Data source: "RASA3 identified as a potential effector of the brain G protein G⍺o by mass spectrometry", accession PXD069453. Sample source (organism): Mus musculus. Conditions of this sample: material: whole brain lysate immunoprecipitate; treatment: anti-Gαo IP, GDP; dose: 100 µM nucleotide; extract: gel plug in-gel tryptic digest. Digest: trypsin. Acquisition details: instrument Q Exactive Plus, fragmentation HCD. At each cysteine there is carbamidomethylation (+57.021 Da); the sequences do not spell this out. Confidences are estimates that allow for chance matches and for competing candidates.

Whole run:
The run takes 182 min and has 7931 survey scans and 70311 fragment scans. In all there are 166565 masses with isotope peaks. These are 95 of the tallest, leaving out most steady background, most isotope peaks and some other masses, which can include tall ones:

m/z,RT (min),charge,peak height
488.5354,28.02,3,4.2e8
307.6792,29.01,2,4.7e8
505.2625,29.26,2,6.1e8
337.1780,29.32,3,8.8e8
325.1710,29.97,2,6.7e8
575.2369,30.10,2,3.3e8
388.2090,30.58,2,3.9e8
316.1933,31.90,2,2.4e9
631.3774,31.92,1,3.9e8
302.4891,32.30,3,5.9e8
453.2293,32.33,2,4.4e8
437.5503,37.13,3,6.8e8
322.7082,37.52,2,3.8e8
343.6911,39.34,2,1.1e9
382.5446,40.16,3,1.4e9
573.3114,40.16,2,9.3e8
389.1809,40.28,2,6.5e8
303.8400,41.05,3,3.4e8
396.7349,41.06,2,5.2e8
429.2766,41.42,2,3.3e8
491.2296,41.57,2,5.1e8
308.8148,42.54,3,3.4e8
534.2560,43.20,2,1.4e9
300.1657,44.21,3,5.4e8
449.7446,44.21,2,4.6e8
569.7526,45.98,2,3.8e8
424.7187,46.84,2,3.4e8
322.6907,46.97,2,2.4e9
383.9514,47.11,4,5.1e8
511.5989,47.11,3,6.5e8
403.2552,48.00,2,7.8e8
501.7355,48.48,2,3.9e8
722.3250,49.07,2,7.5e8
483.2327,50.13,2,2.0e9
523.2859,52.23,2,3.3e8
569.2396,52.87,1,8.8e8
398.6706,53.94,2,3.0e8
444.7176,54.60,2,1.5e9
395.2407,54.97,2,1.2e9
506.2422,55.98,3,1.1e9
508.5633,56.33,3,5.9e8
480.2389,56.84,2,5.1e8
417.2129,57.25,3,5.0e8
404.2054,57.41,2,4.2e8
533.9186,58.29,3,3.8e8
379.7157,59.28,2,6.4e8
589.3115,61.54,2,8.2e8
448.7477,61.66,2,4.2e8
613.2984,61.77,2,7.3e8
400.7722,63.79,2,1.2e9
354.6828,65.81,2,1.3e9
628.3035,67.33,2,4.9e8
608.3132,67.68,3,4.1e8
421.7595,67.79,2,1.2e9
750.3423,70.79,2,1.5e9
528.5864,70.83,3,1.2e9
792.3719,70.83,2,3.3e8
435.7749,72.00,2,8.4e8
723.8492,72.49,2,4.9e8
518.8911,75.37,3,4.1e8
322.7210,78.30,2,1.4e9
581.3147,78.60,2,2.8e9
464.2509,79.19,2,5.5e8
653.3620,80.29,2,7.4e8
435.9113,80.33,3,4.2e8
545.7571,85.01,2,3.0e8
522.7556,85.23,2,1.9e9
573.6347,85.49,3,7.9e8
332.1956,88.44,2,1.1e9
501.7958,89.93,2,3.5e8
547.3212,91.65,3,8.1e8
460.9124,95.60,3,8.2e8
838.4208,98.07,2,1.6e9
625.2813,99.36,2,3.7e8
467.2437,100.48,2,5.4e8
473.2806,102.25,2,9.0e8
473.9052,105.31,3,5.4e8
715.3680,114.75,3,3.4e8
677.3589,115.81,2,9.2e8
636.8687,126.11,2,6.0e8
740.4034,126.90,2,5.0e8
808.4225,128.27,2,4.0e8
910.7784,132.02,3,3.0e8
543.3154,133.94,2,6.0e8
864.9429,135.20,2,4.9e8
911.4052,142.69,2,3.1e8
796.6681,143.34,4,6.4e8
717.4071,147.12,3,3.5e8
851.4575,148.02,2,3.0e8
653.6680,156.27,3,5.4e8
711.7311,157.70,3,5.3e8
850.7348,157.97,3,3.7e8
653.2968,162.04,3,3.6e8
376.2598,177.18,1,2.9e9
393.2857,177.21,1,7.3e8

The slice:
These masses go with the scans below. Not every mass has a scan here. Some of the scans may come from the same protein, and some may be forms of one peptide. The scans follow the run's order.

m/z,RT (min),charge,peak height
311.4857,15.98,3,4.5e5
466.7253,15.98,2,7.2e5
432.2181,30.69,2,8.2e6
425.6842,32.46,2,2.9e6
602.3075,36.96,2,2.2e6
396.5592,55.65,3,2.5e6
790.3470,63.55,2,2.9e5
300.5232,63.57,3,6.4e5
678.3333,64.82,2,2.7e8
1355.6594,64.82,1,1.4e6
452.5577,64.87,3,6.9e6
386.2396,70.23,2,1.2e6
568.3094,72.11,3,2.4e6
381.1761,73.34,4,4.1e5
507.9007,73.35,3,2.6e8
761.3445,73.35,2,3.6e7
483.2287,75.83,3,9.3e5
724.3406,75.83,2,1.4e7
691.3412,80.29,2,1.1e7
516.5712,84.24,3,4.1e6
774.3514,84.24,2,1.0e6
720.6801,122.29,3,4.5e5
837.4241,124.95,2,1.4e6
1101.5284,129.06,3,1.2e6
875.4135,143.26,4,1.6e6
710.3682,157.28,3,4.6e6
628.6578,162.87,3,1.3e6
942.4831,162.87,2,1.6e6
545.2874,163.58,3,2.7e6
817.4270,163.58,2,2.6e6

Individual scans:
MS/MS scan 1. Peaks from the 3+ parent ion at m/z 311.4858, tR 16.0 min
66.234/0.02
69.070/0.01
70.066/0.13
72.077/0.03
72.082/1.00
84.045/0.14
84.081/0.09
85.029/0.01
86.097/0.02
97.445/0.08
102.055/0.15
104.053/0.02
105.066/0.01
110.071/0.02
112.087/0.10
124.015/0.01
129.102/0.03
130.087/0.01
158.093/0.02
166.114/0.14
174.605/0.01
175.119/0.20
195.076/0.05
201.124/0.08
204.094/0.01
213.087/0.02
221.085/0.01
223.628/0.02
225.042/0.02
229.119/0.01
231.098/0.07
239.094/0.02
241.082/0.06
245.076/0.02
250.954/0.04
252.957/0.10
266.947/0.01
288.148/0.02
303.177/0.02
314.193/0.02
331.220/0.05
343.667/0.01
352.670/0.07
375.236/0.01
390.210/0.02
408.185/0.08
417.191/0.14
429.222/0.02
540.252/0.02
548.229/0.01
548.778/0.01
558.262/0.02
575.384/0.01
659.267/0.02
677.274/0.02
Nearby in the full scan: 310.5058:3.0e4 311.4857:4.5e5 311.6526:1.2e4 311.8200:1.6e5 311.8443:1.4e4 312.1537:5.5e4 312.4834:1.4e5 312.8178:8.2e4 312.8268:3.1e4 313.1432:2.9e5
First choice: VEEEDRR
Confidence: 99%
Fragment matches: 72.082: V immonium; 84.045: E-H2O immonium; 102.055: E immonium; 112.087: R-NH3 immonium; 158.093: y1-NH3; 166.114: y2 2+; 175.119: y1; 201.124: a2; 223.628: y3 2+; 229.119: b2; 245.076: ED internal; 288.148: y4 2+; 314.193: y2-NH3; 331.220: y2; 343.667: y5-H2O 2+; 352.670: y5 2+; 408.185: y6-H2O 2+; 417.191: y6 2+; 429.222: y3-NH3; 558.262: y4-NH3

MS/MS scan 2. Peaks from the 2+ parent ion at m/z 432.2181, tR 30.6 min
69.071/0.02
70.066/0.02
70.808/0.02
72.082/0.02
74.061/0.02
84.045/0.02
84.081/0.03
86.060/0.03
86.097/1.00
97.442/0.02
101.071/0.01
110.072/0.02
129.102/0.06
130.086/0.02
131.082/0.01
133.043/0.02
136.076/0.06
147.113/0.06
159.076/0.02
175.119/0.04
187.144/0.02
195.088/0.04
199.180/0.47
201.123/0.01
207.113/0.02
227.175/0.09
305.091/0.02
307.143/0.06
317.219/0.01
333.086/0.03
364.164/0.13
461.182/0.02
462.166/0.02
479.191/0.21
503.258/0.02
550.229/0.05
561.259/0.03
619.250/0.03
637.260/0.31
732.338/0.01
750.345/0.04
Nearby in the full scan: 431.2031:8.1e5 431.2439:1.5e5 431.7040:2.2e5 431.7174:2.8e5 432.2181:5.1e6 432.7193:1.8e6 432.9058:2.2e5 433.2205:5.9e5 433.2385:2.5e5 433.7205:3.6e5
First choice: IISAN[Deamidated]GCK
Confidence: 99%
Fragment matches: 84.081: K-NH3 immonium; 86.097: L/I immonium; 129.102: y1-H2O; 130.086: y1-NH3; 131.082: SA-CO internal; 133.043: C(cam) immonium; 147.113: y1; 159.076: SA internal; 199.180: a2; 201.123: IS internal; 227.175: b2; 307.143: y2; 333.086: N[Deamidated]GC internal; 364.164: y3; 461.182: y4-H2O; 462.166: y4-NH3; 479.191: y4; 550.229: y5; 619.250: y6-H2O; 637.260: y6; 732.338: y7-H2O; 750.345: y7

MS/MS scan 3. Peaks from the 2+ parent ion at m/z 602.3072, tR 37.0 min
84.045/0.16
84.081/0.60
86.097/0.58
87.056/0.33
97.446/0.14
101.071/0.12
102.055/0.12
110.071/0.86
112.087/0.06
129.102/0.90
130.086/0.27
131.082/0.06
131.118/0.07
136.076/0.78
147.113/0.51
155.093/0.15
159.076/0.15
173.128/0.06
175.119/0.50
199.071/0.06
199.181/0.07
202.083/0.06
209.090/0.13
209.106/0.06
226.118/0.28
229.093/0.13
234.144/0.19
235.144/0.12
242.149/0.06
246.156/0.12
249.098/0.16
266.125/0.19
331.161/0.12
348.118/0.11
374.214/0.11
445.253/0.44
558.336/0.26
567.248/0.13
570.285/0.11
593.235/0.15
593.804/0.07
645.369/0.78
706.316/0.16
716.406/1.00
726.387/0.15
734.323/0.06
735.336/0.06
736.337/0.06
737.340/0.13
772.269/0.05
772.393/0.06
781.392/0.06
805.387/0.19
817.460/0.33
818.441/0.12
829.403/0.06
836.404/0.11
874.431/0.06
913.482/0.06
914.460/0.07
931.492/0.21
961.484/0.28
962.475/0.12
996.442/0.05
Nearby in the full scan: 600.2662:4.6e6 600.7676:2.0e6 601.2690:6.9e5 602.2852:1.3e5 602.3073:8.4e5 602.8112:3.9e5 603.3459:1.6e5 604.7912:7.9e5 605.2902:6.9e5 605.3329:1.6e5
First choice: ASNNTASIAQAR
Confidence: 99%
Fragment matches: 84.045: Q-NH3 immonium; 86.097: L/I immonium; 87.056: N immonium; 101.071: Q immonium; 112.087: R-NH3 immonium; 131.082: a2; 159.076: b2; 175.119: y1; 246.156: y2; 374.214: y3; 445.253: y4; 558.336: y5; 645.369: y6; 716.406: y7; 817.460: y8; 913.482: y9-H2O; 931.492: y9

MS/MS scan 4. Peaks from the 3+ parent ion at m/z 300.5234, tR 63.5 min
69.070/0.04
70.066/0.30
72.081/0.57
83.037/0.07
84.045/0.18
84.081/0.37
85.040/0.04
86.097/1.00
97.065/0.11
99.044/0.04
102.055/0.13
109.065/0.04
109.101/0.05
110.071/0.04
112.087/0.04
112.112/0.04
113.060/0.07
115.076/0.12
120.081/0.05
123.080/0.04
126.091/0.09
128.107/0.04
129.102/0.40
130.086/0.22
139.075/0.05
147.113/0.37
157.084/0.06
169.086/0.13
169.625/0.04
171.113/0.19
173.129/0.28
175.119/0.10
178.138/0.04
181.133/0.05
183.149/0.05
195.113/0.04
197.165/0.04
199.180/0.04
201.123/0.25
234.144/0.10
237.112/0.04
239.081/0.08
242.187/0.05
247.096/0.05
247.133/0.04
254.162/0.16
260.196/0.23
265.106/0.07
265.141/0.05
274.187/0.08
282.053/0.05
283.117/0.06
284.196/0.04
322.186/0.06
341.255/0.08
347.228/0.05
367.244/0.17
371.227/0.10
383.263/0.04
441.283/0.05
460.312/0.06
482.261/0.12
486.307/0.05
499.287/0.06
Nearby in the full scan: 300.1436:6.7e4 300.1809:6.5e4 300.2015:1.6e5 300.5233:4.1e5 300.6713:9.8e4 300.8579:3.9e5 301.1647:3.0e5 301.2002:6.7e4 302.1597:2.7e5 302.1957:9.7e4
First choice: [Acetyl]-KLVEQLK
Confidence: 80%
Lower-ranked matches: K[Acetyl]LVEQLK - 5%
The fragments leave the site open.
Fragment matches for the leading candidate: 72.081: V immonium; 84.045: E-H2O immonium; 84.081: K-NH3 immonium; 86.097: L/I immonium; 102.055: E immonium; 129.102: y1-H2O; 130.086: y1-NH3; 147.113: y1; 171.113: b1; 242.187: y2-H2O; 260.196: y2; 284.196: b2; 371.227: y3-NH3; 383.263: b3; 499.287: y4-H2O

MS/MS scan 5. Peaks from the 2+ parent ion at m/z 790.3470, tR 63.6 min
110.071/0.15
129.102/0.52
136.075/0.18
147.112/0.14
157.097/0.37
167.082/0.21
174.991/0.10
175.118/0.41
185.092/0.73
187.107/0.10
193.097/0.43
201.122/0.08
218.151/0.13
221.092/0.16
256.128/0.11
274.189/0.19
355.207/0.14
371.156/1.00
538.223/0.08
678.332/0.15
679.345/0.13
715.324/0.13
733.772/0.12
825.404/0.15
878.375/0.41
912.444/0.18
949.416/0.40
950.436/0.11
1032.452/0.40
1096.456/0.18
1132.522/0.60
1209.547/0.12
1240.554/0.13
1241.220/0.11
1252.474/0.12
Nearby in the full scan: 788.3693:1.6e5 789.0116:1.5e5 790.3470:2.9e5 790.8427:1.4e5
First choice: [Acetyl]-AAADLM[Oxidation]AYCEAHAK
Confidence: 80%
Fragment matches: 110.071: H immonium; 129.102: y1-H2O; 136.075: Y immonium; 147.112: y1; 157.097: a2; 167.082: b2-H2O; 185.092: b2; 201.122: y2-NH3; 218.151: y2; 256.128: b3; 355.207: y3; 371.156: b4; 715.324: y6; 878.375: y7; 949.416: y8; 1032.452: y9-CH4SO; 1096.456: y9; 1209.547: y10

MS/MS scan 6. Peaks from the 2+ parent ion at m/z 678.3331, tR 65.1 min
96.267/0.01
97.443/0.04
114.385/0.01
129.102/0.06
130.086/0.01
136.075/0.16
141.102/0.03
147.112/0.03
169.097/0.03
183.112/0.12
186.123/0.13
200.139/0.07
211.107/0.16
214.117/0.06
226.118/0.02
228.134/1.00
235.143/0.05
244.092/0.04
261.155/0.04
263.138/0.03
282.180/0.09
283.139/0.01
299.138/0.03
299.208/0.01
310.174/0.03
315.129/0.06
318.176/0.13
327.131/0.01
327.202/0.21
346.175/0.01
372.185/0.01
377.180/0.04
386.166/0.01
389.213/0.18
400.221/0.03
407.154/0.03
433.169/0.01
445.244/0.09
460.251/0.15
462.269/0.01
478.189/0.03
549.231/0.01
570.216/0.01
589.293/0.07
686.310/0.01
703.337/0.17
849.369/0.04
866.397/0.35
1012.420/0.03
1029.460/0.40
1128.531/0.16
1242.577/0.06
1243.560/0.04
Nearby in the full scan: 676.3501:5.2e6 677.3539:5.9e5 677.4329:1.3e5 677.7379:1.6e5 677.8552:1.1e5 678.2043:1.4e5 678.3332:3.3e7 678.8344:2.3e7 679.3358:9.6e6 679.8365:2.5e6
First choice: INVYYNEAAGNK
Confidence: 99%
Fragment matches: 129.102: y1-H2O; 130.086: y1-NH3; 136.075: Y immonium; 147.112: y1; 186.123: NV-CO internal; 200.139: a2; 211.107: b2-NH3; 214.117: NV internal; 228.134: b2; 235.143: VY-CO internal; 244.092: NE internal; 261.155: y2; 263.138: VY internal; 299.138: YY-CO internal; 299.208: a3; 310.174: b3-NH3; 315.129: NEA internal; 318.176: y3; 327.131: YY internal; 327.202: b3; 372.185: y4-NH3; 377.180: NVY internal; 386.166: NEAA internal; 389.213: y4; 407.154: YNE internal; 460.251: y5; 478.189: YNEA internal; 570.216: YYNE internal; 589.293: y6; 686.310: y7-NH3; 703.337: y7; 849.369: y8-NH3; 866.397: y8; 1029.460: y9; 1128.531: y10; 1242.577: y11

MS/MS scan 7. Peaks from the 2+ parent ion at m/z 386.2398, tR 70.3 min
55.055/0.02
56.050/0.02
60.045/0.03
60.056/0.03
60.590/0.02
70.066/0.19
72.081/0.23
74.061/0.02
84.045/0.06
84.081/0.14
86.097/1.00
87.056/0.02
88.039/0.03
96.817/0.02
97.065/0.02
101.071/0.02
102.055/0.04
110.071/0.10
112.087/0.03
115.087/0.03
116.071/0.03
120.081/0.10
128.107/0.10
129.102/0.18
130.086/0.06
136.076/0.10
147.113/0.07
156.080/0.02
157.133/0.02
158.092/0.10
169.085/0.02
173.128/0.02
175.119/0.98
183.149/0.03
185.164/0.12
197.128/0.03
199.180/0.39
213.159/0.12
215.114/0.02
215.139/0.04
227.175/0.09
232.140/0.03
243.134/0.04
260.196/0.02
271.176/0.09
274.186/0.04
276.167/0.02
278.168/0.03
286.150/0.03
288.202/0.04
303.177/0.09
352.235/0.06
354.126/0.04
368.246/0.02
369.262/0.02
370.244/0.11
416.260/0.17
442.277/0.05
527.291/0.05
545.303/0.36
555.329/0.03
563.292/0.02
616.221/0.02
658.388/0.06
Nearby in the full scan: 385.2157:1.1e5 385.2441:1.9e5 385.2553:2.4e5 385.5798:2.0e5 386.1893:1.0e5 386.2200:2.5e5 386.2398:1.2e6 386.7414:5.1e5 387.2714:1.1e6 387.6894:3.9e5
First choice: LLEIAGR
Confidence: 99%
Fragment matches: 84.045: E-H2O immonium; 86.097: L/I immonium; 102.055: E immonium; 112.087: R-NH3 immonium; 158.092: y1-NH3; 175.119: y1; 199.180: a2; 215.114: y2-NH3; 215.139: LE-CO internal; 227.175: b2; 232.140: y2; 243.134: LE internal; 286.150: y3-NH3; 303.177: y3; 416.260: y4; 527.291: y5-H2O; 545.303: y5; 658.388: y6

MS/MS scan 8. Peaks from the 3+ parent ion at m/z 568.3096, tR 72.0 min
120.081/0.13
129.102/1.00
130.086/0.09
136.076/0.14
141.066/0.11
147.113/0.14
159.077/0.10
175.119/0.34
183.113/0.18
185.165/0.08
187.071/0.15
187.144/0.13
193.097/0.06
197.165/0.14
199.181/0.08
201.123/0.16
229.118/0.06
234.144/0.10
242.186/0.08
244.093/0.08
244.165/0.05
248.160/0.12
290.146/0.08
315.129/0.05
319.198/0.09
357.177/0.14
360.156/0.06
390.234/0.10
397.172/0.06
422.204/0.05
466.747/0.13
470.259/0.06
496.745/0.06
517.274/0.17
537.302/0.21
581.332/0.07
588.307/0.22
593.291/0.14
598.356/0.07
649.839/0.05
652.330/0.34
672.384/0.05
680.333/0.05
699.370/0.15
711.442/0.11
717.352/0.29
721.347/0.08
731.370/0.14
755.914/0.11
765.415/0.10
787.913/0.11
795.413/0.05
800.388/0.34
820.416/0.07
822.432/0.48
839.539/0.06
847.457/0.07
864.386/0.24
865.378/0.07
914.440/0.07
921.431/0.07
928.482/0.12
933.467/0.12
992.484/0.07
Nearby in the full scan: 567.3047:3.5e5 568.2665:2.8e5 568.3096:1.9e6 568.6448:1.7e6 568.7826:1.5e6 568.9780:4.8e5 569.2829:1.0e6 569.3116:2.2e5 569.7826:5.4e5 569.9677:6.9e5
First choice: KLVEQLKM[Oxidation]EANIDR
Confidence: 99%
Fragment matches: 175.119: y1; 242.186: b2; 290.146: y2; 357.177: VEQ internal; 470.259: LVEQ internal; 496.745: y8 2+; 517.274: y4; 581.332: b5-NH3; 588.307: y5; 598.356: b5; 699.370: y12-CH4SO 2+; 711.442: b6; 717.352: y6; 731.370: y12 2+; 755.914: y13-CH4SO 2+; 787.913: y13 2+; 800.388: y7-CH4SO; 839.539: b7; 864.386: y7; 928.482: y8-CH4SO; 992.484: y8
Likely co-fragmented peptide: ADQGLDFAATK, 2+, precursor 568.78. Ions: 147.113: y1; 187.071: b2; 248.160: y2; 315.129: b3; 319.198: y3; 390.234: y4; 537.302: y5; 652.330: y6; 765.415: y7; 822.432: y8

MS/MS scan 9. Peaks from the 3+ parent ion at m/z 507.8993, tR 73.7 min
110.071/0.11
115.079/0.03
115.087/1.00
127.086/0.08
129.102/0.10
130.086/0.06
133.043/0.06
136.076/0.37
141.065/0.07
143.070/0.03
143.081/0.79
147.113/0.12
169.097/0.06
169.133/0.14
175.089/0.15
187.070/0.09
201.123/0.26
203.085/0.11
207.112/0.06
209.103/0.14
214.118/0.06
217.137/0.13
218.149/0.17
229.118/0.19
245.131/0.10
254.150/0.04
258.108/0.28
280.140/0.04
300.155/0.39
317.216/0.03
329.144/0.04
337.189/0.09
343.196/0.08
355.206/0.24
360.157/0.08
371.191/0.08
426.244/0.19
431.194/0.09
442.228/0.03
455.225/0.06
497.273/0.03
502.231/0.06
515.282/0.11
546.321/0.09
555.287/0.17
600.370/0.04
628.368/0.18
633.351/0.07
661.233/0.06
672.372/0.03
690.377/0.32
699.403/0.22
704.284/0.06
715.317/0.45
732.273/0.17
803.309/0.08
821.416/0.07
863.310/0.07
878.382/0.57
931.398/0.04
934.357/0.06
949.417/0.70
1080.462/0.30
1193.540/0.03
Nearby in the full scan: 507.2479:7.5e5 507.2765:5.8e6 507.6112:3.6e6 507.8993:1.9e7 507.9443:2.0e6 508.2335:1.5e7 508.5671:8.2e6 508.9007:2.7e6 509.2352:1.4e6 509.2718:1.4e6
First choice: AAADLMAYCEAHAK
Confidence: 99%
Fragment matches: 110.071: H immonium; 115.087: a2; 129.102: y1-H2O; 130.086: y1-NH3; 133.043: C(cam) immonium; 136.076: Y immonium; 143.081: b2; 147.113: y1; 175.089: MA-CO internal; 187.070: AD internal; 201.123: y2-NH3; 203.085: MA internal; 209.103: AH internal; 214.118: b3; 217.137: LM-CO internal; 218.149: y2; 229.118: DL internal; 245.131: LM internal; 258.108: AAD internal; 280.140: AHA internal; 300.155: ADL internal; 329.144: b4; 355.206: y3; 360.157: DLM internal; 371.191: AADL internal; 426.244: y4; 431.194: ADLM internal; 442.228: b5; 555.287: y5; 715.317: y6; 878.382: y7; 931.398: y8-H2O; 949.417: y8; 1080.462: y9; 1193.540: y10

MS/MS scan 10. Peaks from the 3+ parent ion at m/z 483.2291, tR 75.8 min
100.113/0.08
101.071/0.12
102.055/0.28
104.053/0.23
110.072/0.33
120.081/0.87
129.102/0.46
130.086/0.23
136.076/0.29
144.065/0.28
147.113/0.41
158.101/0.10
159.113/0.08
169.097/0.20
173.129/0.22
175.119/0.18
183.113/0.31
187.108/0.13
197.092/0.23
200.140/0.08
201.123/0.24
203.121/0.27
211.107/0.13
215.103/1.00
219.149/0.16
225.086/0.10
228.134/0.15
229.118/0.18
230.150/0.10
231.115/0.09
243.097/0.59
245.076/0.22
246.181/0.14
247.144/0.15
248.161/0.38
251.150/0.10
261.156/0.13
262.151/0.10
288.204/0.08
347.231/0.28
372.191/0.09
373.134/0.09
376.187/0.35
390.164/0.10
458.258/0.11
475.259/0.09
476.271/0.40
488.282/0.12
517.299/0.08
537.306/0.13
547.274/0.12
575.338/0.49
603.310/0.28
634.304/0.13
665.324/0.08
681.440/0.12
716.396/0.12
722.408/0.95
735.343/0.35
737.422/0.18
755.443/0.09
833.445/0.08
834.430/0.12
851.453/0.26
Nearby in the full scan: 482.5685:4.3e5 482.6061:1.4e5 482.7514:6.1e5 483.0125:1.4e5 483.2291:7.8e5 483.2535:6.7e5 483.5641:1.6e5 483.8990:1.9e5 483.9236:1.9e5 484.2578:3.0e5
First choice: EVDEQMLN[Deamidated]VQNK
Confidence: 90%
Fragment matches: 101.071: Q immonium; 102.055: a1; 104.053: M immonium; 129.102: y1-H2O; 130.086: y1-NH3; 147.113: y1; 201.123: a2; 211.107: b2-H2O; 229.118: b2; 261.156: y2; 372.191: y3-NH3; 488.282: y4; 603.310: y5; 716.396: y6

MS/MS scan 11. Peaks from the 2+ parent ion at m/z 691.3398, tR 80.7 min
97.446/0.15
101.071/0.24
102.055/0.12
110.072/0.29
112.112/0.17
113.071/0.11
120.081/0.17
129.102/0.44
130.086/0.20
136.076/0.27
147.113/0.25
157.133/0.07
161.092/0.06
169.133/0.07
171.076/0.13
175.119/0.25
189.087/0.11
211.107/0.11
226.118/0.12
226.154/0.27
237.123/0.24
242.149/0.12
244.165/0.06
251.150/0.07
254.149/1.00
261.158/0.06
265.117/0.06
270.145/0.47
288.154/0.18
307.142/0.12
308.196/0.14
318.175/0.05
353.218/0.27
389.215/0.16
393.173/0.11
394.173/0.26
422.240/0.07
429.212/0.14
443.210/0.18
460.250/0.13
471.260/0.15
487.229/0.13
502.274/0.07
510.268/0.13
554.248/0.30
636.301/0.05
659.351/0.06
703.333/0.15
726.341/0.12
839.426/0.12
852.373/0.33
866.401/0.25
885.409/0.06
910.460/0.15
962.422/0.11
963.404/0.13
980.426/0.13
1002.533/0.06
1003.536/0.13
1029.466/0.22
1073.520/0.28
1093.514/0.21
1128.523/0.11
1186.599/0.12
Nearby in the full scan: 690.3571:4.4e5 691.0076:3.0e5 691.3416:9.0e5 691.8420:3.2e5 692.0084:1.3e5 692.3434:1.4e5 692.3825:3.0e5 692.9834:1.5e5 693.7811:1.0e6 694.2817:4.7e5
Against scan 6, this peptide measures about 26.01 Da heavier. The peaks in common include scan 6's y2, y3, y4, y5, y7, y8, y9 and y10. Shifted by that mass: scan 6's b2 to 254.149, b3 to 353.218.
First choice: [Delta:H(2)C(2)]-INVYYNEAAGNK
Confidence: 80%
Fragment matches: 102.055: E immonium; 112.112: a1; 129.102: y1-H2O; 130.086: y1-NH3; 136.076: Y immonium; 147.113: y1; 226.154: a2; 237.123: b2-NH3; 254.149: b2; 261.158: y2; 318.175: y3; 353.218: b3; 389.215: y4; 460.250: y5; 703.333: y7; 866.401: y8; 1029.466: y9; 1128.523: y10

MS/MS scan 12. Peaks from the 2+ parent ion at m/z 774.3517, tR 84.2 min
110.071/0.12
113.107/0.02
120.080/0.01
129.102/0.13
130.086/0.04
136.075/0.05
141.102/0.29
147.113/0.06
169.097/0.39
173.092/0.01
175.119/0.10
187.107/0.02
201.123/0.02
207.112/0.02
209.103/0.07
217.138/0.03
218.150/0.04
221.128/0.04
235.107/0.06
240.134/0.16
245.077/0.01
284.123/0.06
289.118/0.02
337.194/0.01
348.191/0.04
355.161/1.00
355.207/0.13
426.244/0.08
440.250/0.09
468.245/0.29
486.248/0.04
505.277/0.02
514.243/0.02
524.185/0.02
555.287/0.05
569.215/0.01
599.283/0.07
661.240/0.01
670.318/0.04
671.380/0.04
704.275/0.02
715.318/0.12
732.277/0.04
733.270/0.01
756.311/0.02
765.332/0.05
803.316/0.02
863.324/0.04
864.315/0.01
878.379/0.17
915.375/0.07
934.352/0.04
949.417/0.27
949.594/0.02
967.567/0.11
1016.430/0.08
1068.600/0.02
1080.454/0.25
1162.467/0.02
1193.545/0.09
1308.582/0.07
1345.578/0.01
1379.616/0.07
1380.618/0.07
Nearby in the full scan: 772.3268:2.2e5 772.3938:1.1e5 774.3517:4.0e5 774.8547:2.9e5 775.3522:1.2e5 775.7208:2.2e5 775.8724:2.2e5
Against scan 9, the neutral mass is about 26.01 Da heavier. Recurring here: that scan's y3, y4, y5, y6, y7, y8, y9 and y10. Shifted by that mass: that scan's b2 to 169.097, b3 to 240.134, b4 to 355.161, b5 to 468.245.
First choice: [Delta:H(2)C(2)]-AAADLMAYCEAHAK
Confidence: 90%
Fragment matches: 110.071: H immonium; 129.102: y1-H2O; 130.086: y1-NH3; 136.075: Y immonium; 141.102: a2; 147.113: y1; 169.097: b2; 201.123: y2-NH3; 207.112: AY-CO internal; 209.103: AH internal; 218.150: y2; 235.107: AY internal; 240.134: b3; 355.161: b4; 355.207: y3; 426.244: y4; 440.250: a5; 468.245: b5; 555.287: y5; 599.283: b6; 670.318: b7; 715.318: y6; 878.379: y7; 949.417: y8; 1080.454: y9; 1193.545: y10; 1308.582: y11; 1379.616: y12; 1380.618: y12 isotope

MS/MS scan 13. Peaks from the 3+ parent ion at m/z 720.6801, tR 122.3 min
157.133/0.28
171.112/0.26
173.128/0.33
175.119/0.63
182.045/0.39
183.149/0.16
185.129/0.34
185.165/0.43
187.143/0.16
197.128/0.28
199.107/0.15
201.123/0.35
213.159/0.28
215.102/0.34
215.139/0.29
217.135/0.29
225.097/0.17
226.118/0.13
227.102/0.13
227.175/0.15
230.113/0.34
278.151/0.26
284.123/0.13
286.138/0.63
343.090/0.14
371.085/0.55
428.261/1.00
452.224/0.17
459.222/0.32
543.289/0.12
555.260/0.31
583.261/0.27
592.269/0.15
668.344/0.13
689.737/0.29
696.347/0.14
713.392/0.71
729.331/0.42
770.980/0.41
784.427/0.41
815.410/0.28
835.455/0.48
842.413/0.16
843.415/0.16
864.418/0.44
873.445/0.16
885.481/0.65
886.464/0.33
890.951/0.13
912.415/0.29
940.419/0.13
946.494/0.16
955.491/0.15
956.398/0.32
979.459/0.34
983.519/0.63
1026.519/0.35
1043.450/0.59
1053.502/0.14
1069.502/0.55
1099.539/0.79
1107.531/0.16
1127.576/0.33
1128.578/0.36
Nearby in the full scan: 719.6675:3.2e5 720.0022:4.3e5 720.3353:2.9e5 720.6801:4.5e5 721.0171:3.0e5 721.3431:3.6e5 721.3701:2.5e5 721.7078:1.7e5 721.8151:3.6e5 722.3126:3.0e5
First choice: HSNLMLEDLDKTQDELMK
Confidence: 90%
Fragment matches: 225.097: b2; 278.151: y2; 452.224: b4; 583.261: b5; 696.347: b6; 864.418: y7; 940.419: b8; 1053.502: b9; 1107.531: y9

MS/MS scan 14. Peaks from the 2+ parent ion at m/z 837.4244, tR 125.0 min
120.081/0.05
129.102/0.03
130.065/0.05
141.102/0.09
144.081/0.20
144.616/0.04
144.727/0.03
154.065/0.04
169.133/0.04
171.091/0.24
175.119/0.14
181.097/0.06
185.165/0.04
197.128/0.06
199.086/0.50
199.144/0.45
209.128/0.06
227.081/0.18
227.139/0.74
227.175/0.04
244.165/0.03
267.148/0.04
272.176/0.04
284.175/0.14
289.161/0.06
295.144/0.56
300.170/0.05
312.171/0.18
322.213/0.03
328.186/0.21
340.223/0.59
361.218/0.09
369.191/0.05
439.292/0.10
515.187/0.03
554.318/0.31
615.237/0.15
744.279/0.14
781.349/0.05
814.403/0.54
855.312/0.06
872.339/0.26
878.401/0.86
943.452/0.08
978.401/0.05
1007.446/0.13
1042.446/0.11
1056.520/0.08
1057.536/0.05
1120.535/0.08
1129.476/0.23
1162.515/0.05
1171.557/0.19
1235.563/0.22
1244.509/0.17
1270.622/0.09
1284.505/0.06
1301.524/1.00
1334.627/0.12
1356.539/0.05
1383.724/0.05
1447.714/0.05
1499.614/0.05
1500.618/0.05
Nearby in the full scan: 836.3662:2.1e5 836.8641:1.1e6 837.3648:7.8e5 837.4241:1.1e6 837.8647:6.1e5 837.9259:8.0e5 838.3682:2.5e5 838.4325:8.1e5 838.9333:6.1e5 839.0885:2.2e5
First choice: [Acetyl]-AILVDLEPGTM[Oxidation]DSVR
Confidence: 85%
Fragment matches: 175.119: y1; 199.144: a2; 209.128: b2-H2O; 227.139: b2; 322.213: b3-H2O; 328.186: LVD internal; 340.223: b3; 361.218: y3; 439.292: b4; 554.318: b5; 781.349: y7; 814.403: y8-CH4SO; 878.401: y8; 943.452: y9-CH4SO; 1007.446: y9; 1120.535: y10; 1171.557: y11-CH4SO; 1235.563: y11; 1270.622: y12-CH4SO; 1334.627: y12; 1447.714: y13

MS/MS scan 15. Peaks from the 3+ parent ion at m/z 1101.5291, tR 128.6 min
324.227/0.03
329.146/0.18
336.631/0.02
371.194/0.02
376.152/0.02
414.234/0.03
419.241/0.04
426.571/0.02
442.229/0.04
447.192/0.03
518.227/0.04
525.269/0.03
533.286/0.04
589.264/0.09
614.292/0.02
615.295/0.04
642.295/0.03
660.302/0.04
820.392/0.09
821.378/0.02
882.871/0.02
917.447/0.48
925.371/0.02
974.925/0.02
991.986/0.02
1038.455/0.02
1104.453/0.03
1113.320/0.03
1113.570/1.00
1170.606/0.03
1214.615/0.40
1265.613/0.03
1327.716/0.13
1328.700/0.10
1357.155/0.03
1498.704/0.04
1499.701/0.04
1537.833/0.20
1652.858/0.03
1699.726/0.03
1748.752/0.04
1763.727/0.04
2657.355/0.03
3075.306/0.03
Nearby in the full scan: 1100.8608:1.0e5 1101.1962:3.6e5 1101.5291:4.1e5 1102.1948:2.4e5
First choice: AAADLM[Oxidation]AYCEAHAKEDPLLTPVPASENPFR selected as M+2
Confidence: 90%
Fragment matches: 324.227: PLL internal; 329.146: b4; 371.194: AADL internal; 376.152: DLM[Oxidation] internal; 414.234: a5; 419.241: y3; 442.229: b5; 447.192: ADLM[Oxidation] internal; 525.269: b6-CH4SO; 533.286: y4; 589.264: b6; 642.295: b7-H2O; 660.302: b7; 820.392: y7; 917.447: y8; 1113.570: y10; 1214.615: y11; 1537.833: y14; 1652.858: y15; 1699.726: b16-CH4SO; 1763.727: b16

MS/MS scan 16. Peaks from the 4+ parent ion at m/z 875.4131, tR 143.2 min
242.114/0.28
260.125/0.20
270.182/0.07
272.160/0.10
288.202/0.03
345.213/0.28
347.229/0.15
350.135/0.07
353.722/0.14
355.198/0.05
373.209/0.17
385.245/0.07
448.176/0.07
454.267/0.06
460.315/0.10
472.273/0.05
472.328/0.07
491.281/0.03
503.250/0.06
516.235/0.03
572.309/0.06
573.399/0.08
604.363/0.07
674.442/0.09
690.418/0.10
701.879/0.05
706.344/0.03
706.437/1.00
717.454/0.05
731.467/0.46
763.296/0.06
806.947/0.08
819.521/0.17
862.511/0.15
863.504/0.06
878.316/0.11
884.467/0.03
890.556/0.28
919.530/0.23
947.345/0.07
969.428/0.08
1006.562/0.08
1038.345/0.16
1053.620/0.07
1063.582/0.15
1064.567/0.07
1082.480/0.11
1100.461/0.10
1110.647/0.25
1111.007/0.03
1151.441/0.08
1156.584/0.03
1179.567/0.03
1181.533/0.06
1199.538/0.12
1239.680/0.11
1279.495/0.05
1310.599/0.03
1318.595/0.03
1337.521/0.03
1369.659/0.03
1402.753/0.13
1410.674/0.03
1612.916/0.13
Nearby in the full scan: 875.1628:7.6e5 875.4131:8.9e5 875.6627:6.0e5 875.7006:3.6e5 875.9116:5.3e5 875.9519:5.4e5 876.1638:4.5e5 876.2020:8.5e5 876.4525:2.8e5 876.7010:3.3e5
First choice: [Carbamyl]-KESESCDCLQGFQLTHSLGGGTGSGMGTLLISK
Confidence: 30%
Fragment matches: 272.160: GTL internal; 347.229: y3; 385.245: GTLL internal; 460.315: y4; 573.399: y5; 674.442: y6; 731.467: y7; 862.511: y8; 919.530: y9; 1006.562: y10; 1063.582: y11; 1082.480: b18 2+; 1337.521: b11

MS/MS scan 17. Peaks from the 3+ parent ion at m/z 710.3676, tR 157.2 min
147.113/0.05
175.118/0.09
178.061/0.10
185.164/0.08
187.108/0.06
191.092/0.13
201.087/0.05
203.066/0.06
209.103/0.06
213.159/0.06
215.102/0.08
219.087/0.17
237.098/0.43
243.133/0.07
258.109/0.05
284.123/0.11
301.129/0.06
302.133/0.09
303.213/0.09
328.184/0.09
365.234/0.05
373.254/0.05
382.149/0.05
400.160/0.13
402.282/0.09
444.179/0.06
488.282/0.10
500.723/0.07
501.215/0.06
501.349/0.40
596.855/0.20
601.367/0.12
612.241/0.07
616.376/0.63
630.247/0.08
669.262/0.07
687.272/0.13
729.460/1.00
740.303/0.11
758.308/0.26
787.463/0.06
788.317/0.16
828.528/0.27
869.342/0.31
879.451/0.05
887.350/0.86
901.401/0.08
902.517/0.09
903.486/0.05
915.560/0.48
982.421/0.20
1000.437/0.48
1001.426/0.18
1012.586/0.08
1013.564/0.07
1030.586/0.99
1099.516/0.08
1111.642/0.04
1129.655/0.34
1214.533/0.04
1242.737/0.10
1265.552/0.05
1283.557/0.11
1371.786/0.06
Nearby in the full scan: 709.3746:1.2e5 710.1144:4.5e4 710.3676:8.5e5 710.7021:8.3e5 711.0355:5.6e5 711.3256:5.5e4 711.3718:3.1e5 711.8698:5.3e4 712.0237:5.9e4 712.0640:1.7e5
First choice: [Acetyl]-GHYTEGAELVDSVLDVVRK
Confidence: 85%
Fragment matches: 147.113: y1; 185.164: LV-CO internal; 187.108: SV internal; 201.087: AE internal; 203.066: DS internal; 209.103: a2; 213.159: LV internal; 215.102: VD internal; 219.087: b2-H2O; 237.098: b2; 243.133: EL internal; 258.109: EGA internal; 284.123: VDS-H2O internal; 301.129: HY internal; 302.133: VDS internal; 303.213: y2; 328.184: LVD internal; 365.234: y6 2+; 382.149: b3-H2O; 400.160: b3; 402.282: y3; 444.179: b8 2+; 500.723: b9 2+; 501.349: y4; 612.241: b5-H2O; 616.376: y5; 630.247: b5; 669.262: b6-H2O; 687.272: b6; 729.460: y6; 740.303: b7-H2O; 758.308: b7; 828.528: y7; 869.342: b8-H2O; 887.350: b8; 915.560: y8; 982.421: b9-H2O; 1000.437: b9; 1012.586: y9-H2O; 1013.564: y9-NH3; 1030.586: y9; 1111.642: y10-H2O; 1129.655: y10; 1214.533: b11; 1242.737: y11; 1283.557: b12-H2O; 1371.786: y12

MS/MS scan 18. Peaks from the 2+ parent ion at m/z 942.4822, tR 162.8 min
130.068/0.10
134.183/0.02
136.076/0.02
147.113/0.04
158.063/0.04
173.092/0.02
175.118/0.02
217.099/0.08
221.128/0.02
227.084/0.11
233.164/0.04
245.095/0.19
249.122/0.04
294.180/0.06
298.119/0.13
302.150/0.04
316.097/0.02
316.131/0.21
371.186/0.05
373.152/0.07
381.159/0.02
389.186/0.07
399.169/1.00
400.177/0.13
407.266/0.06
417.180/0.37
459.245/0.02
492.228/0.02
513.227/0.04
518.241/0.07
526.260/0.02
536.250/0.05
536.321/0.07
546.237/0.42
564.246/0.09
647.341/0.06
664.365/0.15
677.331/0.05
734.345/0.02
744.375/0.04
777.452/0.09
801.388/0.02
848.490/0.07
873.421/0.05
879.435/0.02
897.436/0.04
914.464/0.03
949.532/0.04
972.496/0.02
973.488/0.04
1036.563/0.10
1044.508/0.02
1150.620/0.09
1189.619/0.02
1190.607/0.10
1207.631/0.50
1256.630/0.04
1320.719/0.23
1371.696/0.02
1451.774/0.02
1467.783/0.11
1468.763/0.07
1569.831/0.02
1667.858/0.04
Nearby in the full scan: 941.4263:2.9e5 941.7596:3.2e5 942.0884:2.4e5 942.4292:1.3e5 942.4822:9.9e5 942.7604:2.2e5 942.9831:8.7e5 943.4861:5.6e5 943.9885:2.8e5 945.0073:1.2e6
First choice: [Delta:H(2)C(2)]-MSATFIGNSTAIQELFK
Confidence: 90%
Fragment matches: 130.068: a1; 147.113: y1; 158.063: b1; 173.092: AT internal; 217.099: a2; 221.128: TF-CO internal; 227.084: b2-H2O; 245.095: b2; 249.122: TF internal; 294.180: y2; 298.119: b3-H2O; 316.131: b3; 389.186: a4; 399.169: b4-H2O; 407.266: y3; 417.180: b4; 536.250: a5; 546.237: b5-H2O; 564.246: b5; 647.341: y5-NH3; 664.365: y5; 677.331: b6; 734.345: b7; 777.452: y6; 848.490: y7; 949.532: y8; 1036.563: y9; 1150.620: y10; 1189.619: y11-H2O; 1190.607: y11-NH3; 1207.631: y11; 1320.719: y12; 1467.783: y13

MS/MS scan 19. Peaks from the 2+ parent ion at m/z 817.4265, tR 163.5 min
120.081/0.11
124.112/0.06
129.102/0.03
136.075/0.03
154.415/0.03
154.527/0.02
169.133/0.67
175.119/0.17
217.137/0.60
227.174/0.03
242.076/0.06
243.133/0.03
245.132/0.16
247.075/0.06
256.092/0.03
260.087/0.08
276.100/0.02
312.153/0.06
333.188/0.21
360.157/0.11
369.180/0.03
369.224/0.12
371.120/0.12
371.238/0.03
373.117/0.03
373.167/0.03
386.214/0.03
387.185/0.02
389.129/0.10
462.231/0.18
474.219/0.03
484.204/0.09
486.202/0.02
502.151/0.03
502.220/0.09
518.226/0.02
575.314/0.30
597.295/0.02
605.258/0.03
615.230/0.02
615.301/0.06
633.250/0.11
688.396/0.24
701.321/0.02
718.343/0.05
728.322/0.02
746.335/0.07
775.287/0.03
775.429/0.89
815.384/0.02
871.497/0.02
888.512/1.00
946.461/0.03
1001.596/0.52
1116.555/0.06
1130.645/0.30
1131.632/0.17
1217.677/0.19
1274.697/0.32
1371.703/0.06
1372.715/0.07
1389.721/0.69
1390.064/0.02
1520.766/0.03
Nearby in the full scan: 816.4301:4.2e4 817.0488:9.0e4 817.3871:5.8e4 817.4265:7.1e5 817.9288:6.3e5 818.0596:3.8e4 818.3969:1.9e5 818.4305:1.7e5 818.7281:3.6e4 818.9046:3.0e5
First choice: LMDGSEILSLLESAR
Confidence: 99%
Fragment matches: 175.119: y1; 217.137: a2; 227.174: IL internal; 242.076: DGS-H2O internal; 243.133: EI internal; 245.132: b2; 247.075: MD internal; 260.087: DGS internal; 333.188: y3; 360.157: b3; 387.185: GSEI internal; 389.129: DGSE internal; 462.231: y4; 486.202: b5-H2O; 575.314: y5; 605.258: a6; 633.250: b6; 688.396: y6; 718.343: a7; 728.322: b7-H2O; 746.335: b7; 775.429: y7; 871.497: y8-NH3; 888.512: y8; 946.461: b9; 1001.596: y9; 1130.645: y10; 1217.677: y11; 1274.697: y12; 1371.703: y13-H2O; 1372.715: y13-NH3; 1389.721: y13; 1520.766: y14

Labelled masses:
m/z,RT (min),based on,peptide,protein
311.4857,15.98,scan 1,VEEEDRR,Epb41l3
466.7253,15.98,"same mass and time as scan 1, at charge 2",VEEEDRR,Epb41l3
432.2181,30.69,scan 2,IISAN[Deamidated]GCK,Atp1a1
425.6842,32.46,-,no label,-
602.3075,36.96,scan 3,ASNNTASIAQAR,Gng2
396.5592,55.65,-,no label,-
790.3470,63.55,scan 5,[Acetyl]-AAADLM[Oxidation]AYCEAHAK (uncertain),"Gng2, if the peptide is right"
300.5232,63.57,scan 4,[Acetyl]-KLVEQLK (site uncertain),Gng2 (or a close relative)
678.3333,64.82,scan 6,INVYYNEAAGNK,Tubb2a
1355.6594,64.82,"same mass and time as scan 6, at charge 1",INVYYNEAAGNK,Tubb2a
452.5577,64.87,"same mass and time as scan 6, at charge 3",INVYYNEAAGNK,Tubb2a
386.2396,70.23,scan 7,LLEIAGR,Haghl
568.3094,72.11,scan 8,KLVEQLKM[Oxidation]EANIDR,Gng2
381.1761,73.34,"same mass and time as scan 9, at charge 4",AAADLMAYCEAHAK,Gng2
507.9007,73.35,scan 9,AAADLMAYCEAHAK,Gng2
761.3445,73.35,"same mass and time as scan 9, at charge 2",AAADLMAYCEAHAK,Gng2
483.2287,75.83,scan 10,EVDEQMLN[Deamidated]VQNK,Tubb2a (or a close relative)
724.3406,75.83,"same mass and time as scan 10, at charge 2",EVDEQMLN[Deamidated]VQNK,Tubb2a (or a close relative)
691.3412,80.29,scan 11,[Delta:H(2)C(2)]-INVYYNEAAGNK (uncertain),"Tubb2a, if the peptide is right"
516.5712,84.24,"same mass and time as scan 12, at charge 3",[Delta:H(2)C(2)]-AAADLMAYCEAHAK,Gng2
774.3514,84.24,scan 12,[Delta:H(2)C(2)]-AAADLMAYCEAHAK,Gng2
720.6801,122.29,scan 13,HSNLMLEDLDKTQDELMK,a variant or close relative of Epb41l3
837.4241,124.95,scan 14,[Acetyl]-AILVDLEPGTM[Oxidation]DSVR,Tubb2a (or a close relative)
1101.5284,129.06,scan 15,AAADLM[Oxidation]AYCEAHAKEDPLLTPVPASENPFR selected as M+2,Gng2
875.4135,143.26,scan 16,[Carbamyl]-KESESCDCLQGFQLTHSLGGGTGSGMGTLLISK (only a guess),"Tubb2a (or a close relative), if the peptide is right"
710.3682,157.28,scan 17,[Acetyl]-GHYTEGAELVDSVLDVVRK,Tubb2a (or a close relative)
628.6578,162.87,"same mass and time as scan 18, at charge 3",[Delta:H(2)C(2)]-MSATFIGNSTAIQELFK,Tubb2a (or a close relative)
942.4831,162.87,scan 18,[Delta:H(2)C(2)]-MSATFIGNSTAIQELFK,Tubb2a (or a close relative)
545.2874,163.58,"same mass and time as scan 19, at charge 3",LMDGSEILSLLESAR,Epb41l3
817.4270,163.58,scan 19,LMDGSEILSLLESAR,Epb41l3

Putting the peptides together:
- Scans 1, 13 and 19: 3 peptides of Band 4.1-like protein 3 (Epb41l3, Q9WV92) or of its close relatives.
- Scans 3, 4, 8, 9, 12 and 15: 5 peptides of Guanine nucleotide-binding protein G(I)/G(S)/G(O) subunit gamma-2 (Gng2, P63213). These scans cover residues 2-27 and 33-62 of its 71 residues. 1 of the peptides could also come from a close relative. Scan 5 may belong here too.
- Scans 6, 10, 14, 17 and 18: 5 peptides of Tubulin beta-2A chain (Tubb2a, Q7TMM9). These scans cover residues 47-58, 63-77, 104-122, 325-336 and 363-379 of its 445 residues. 4 of the peptides could also come from a close relative. Scans 11 and 16 may belong here too.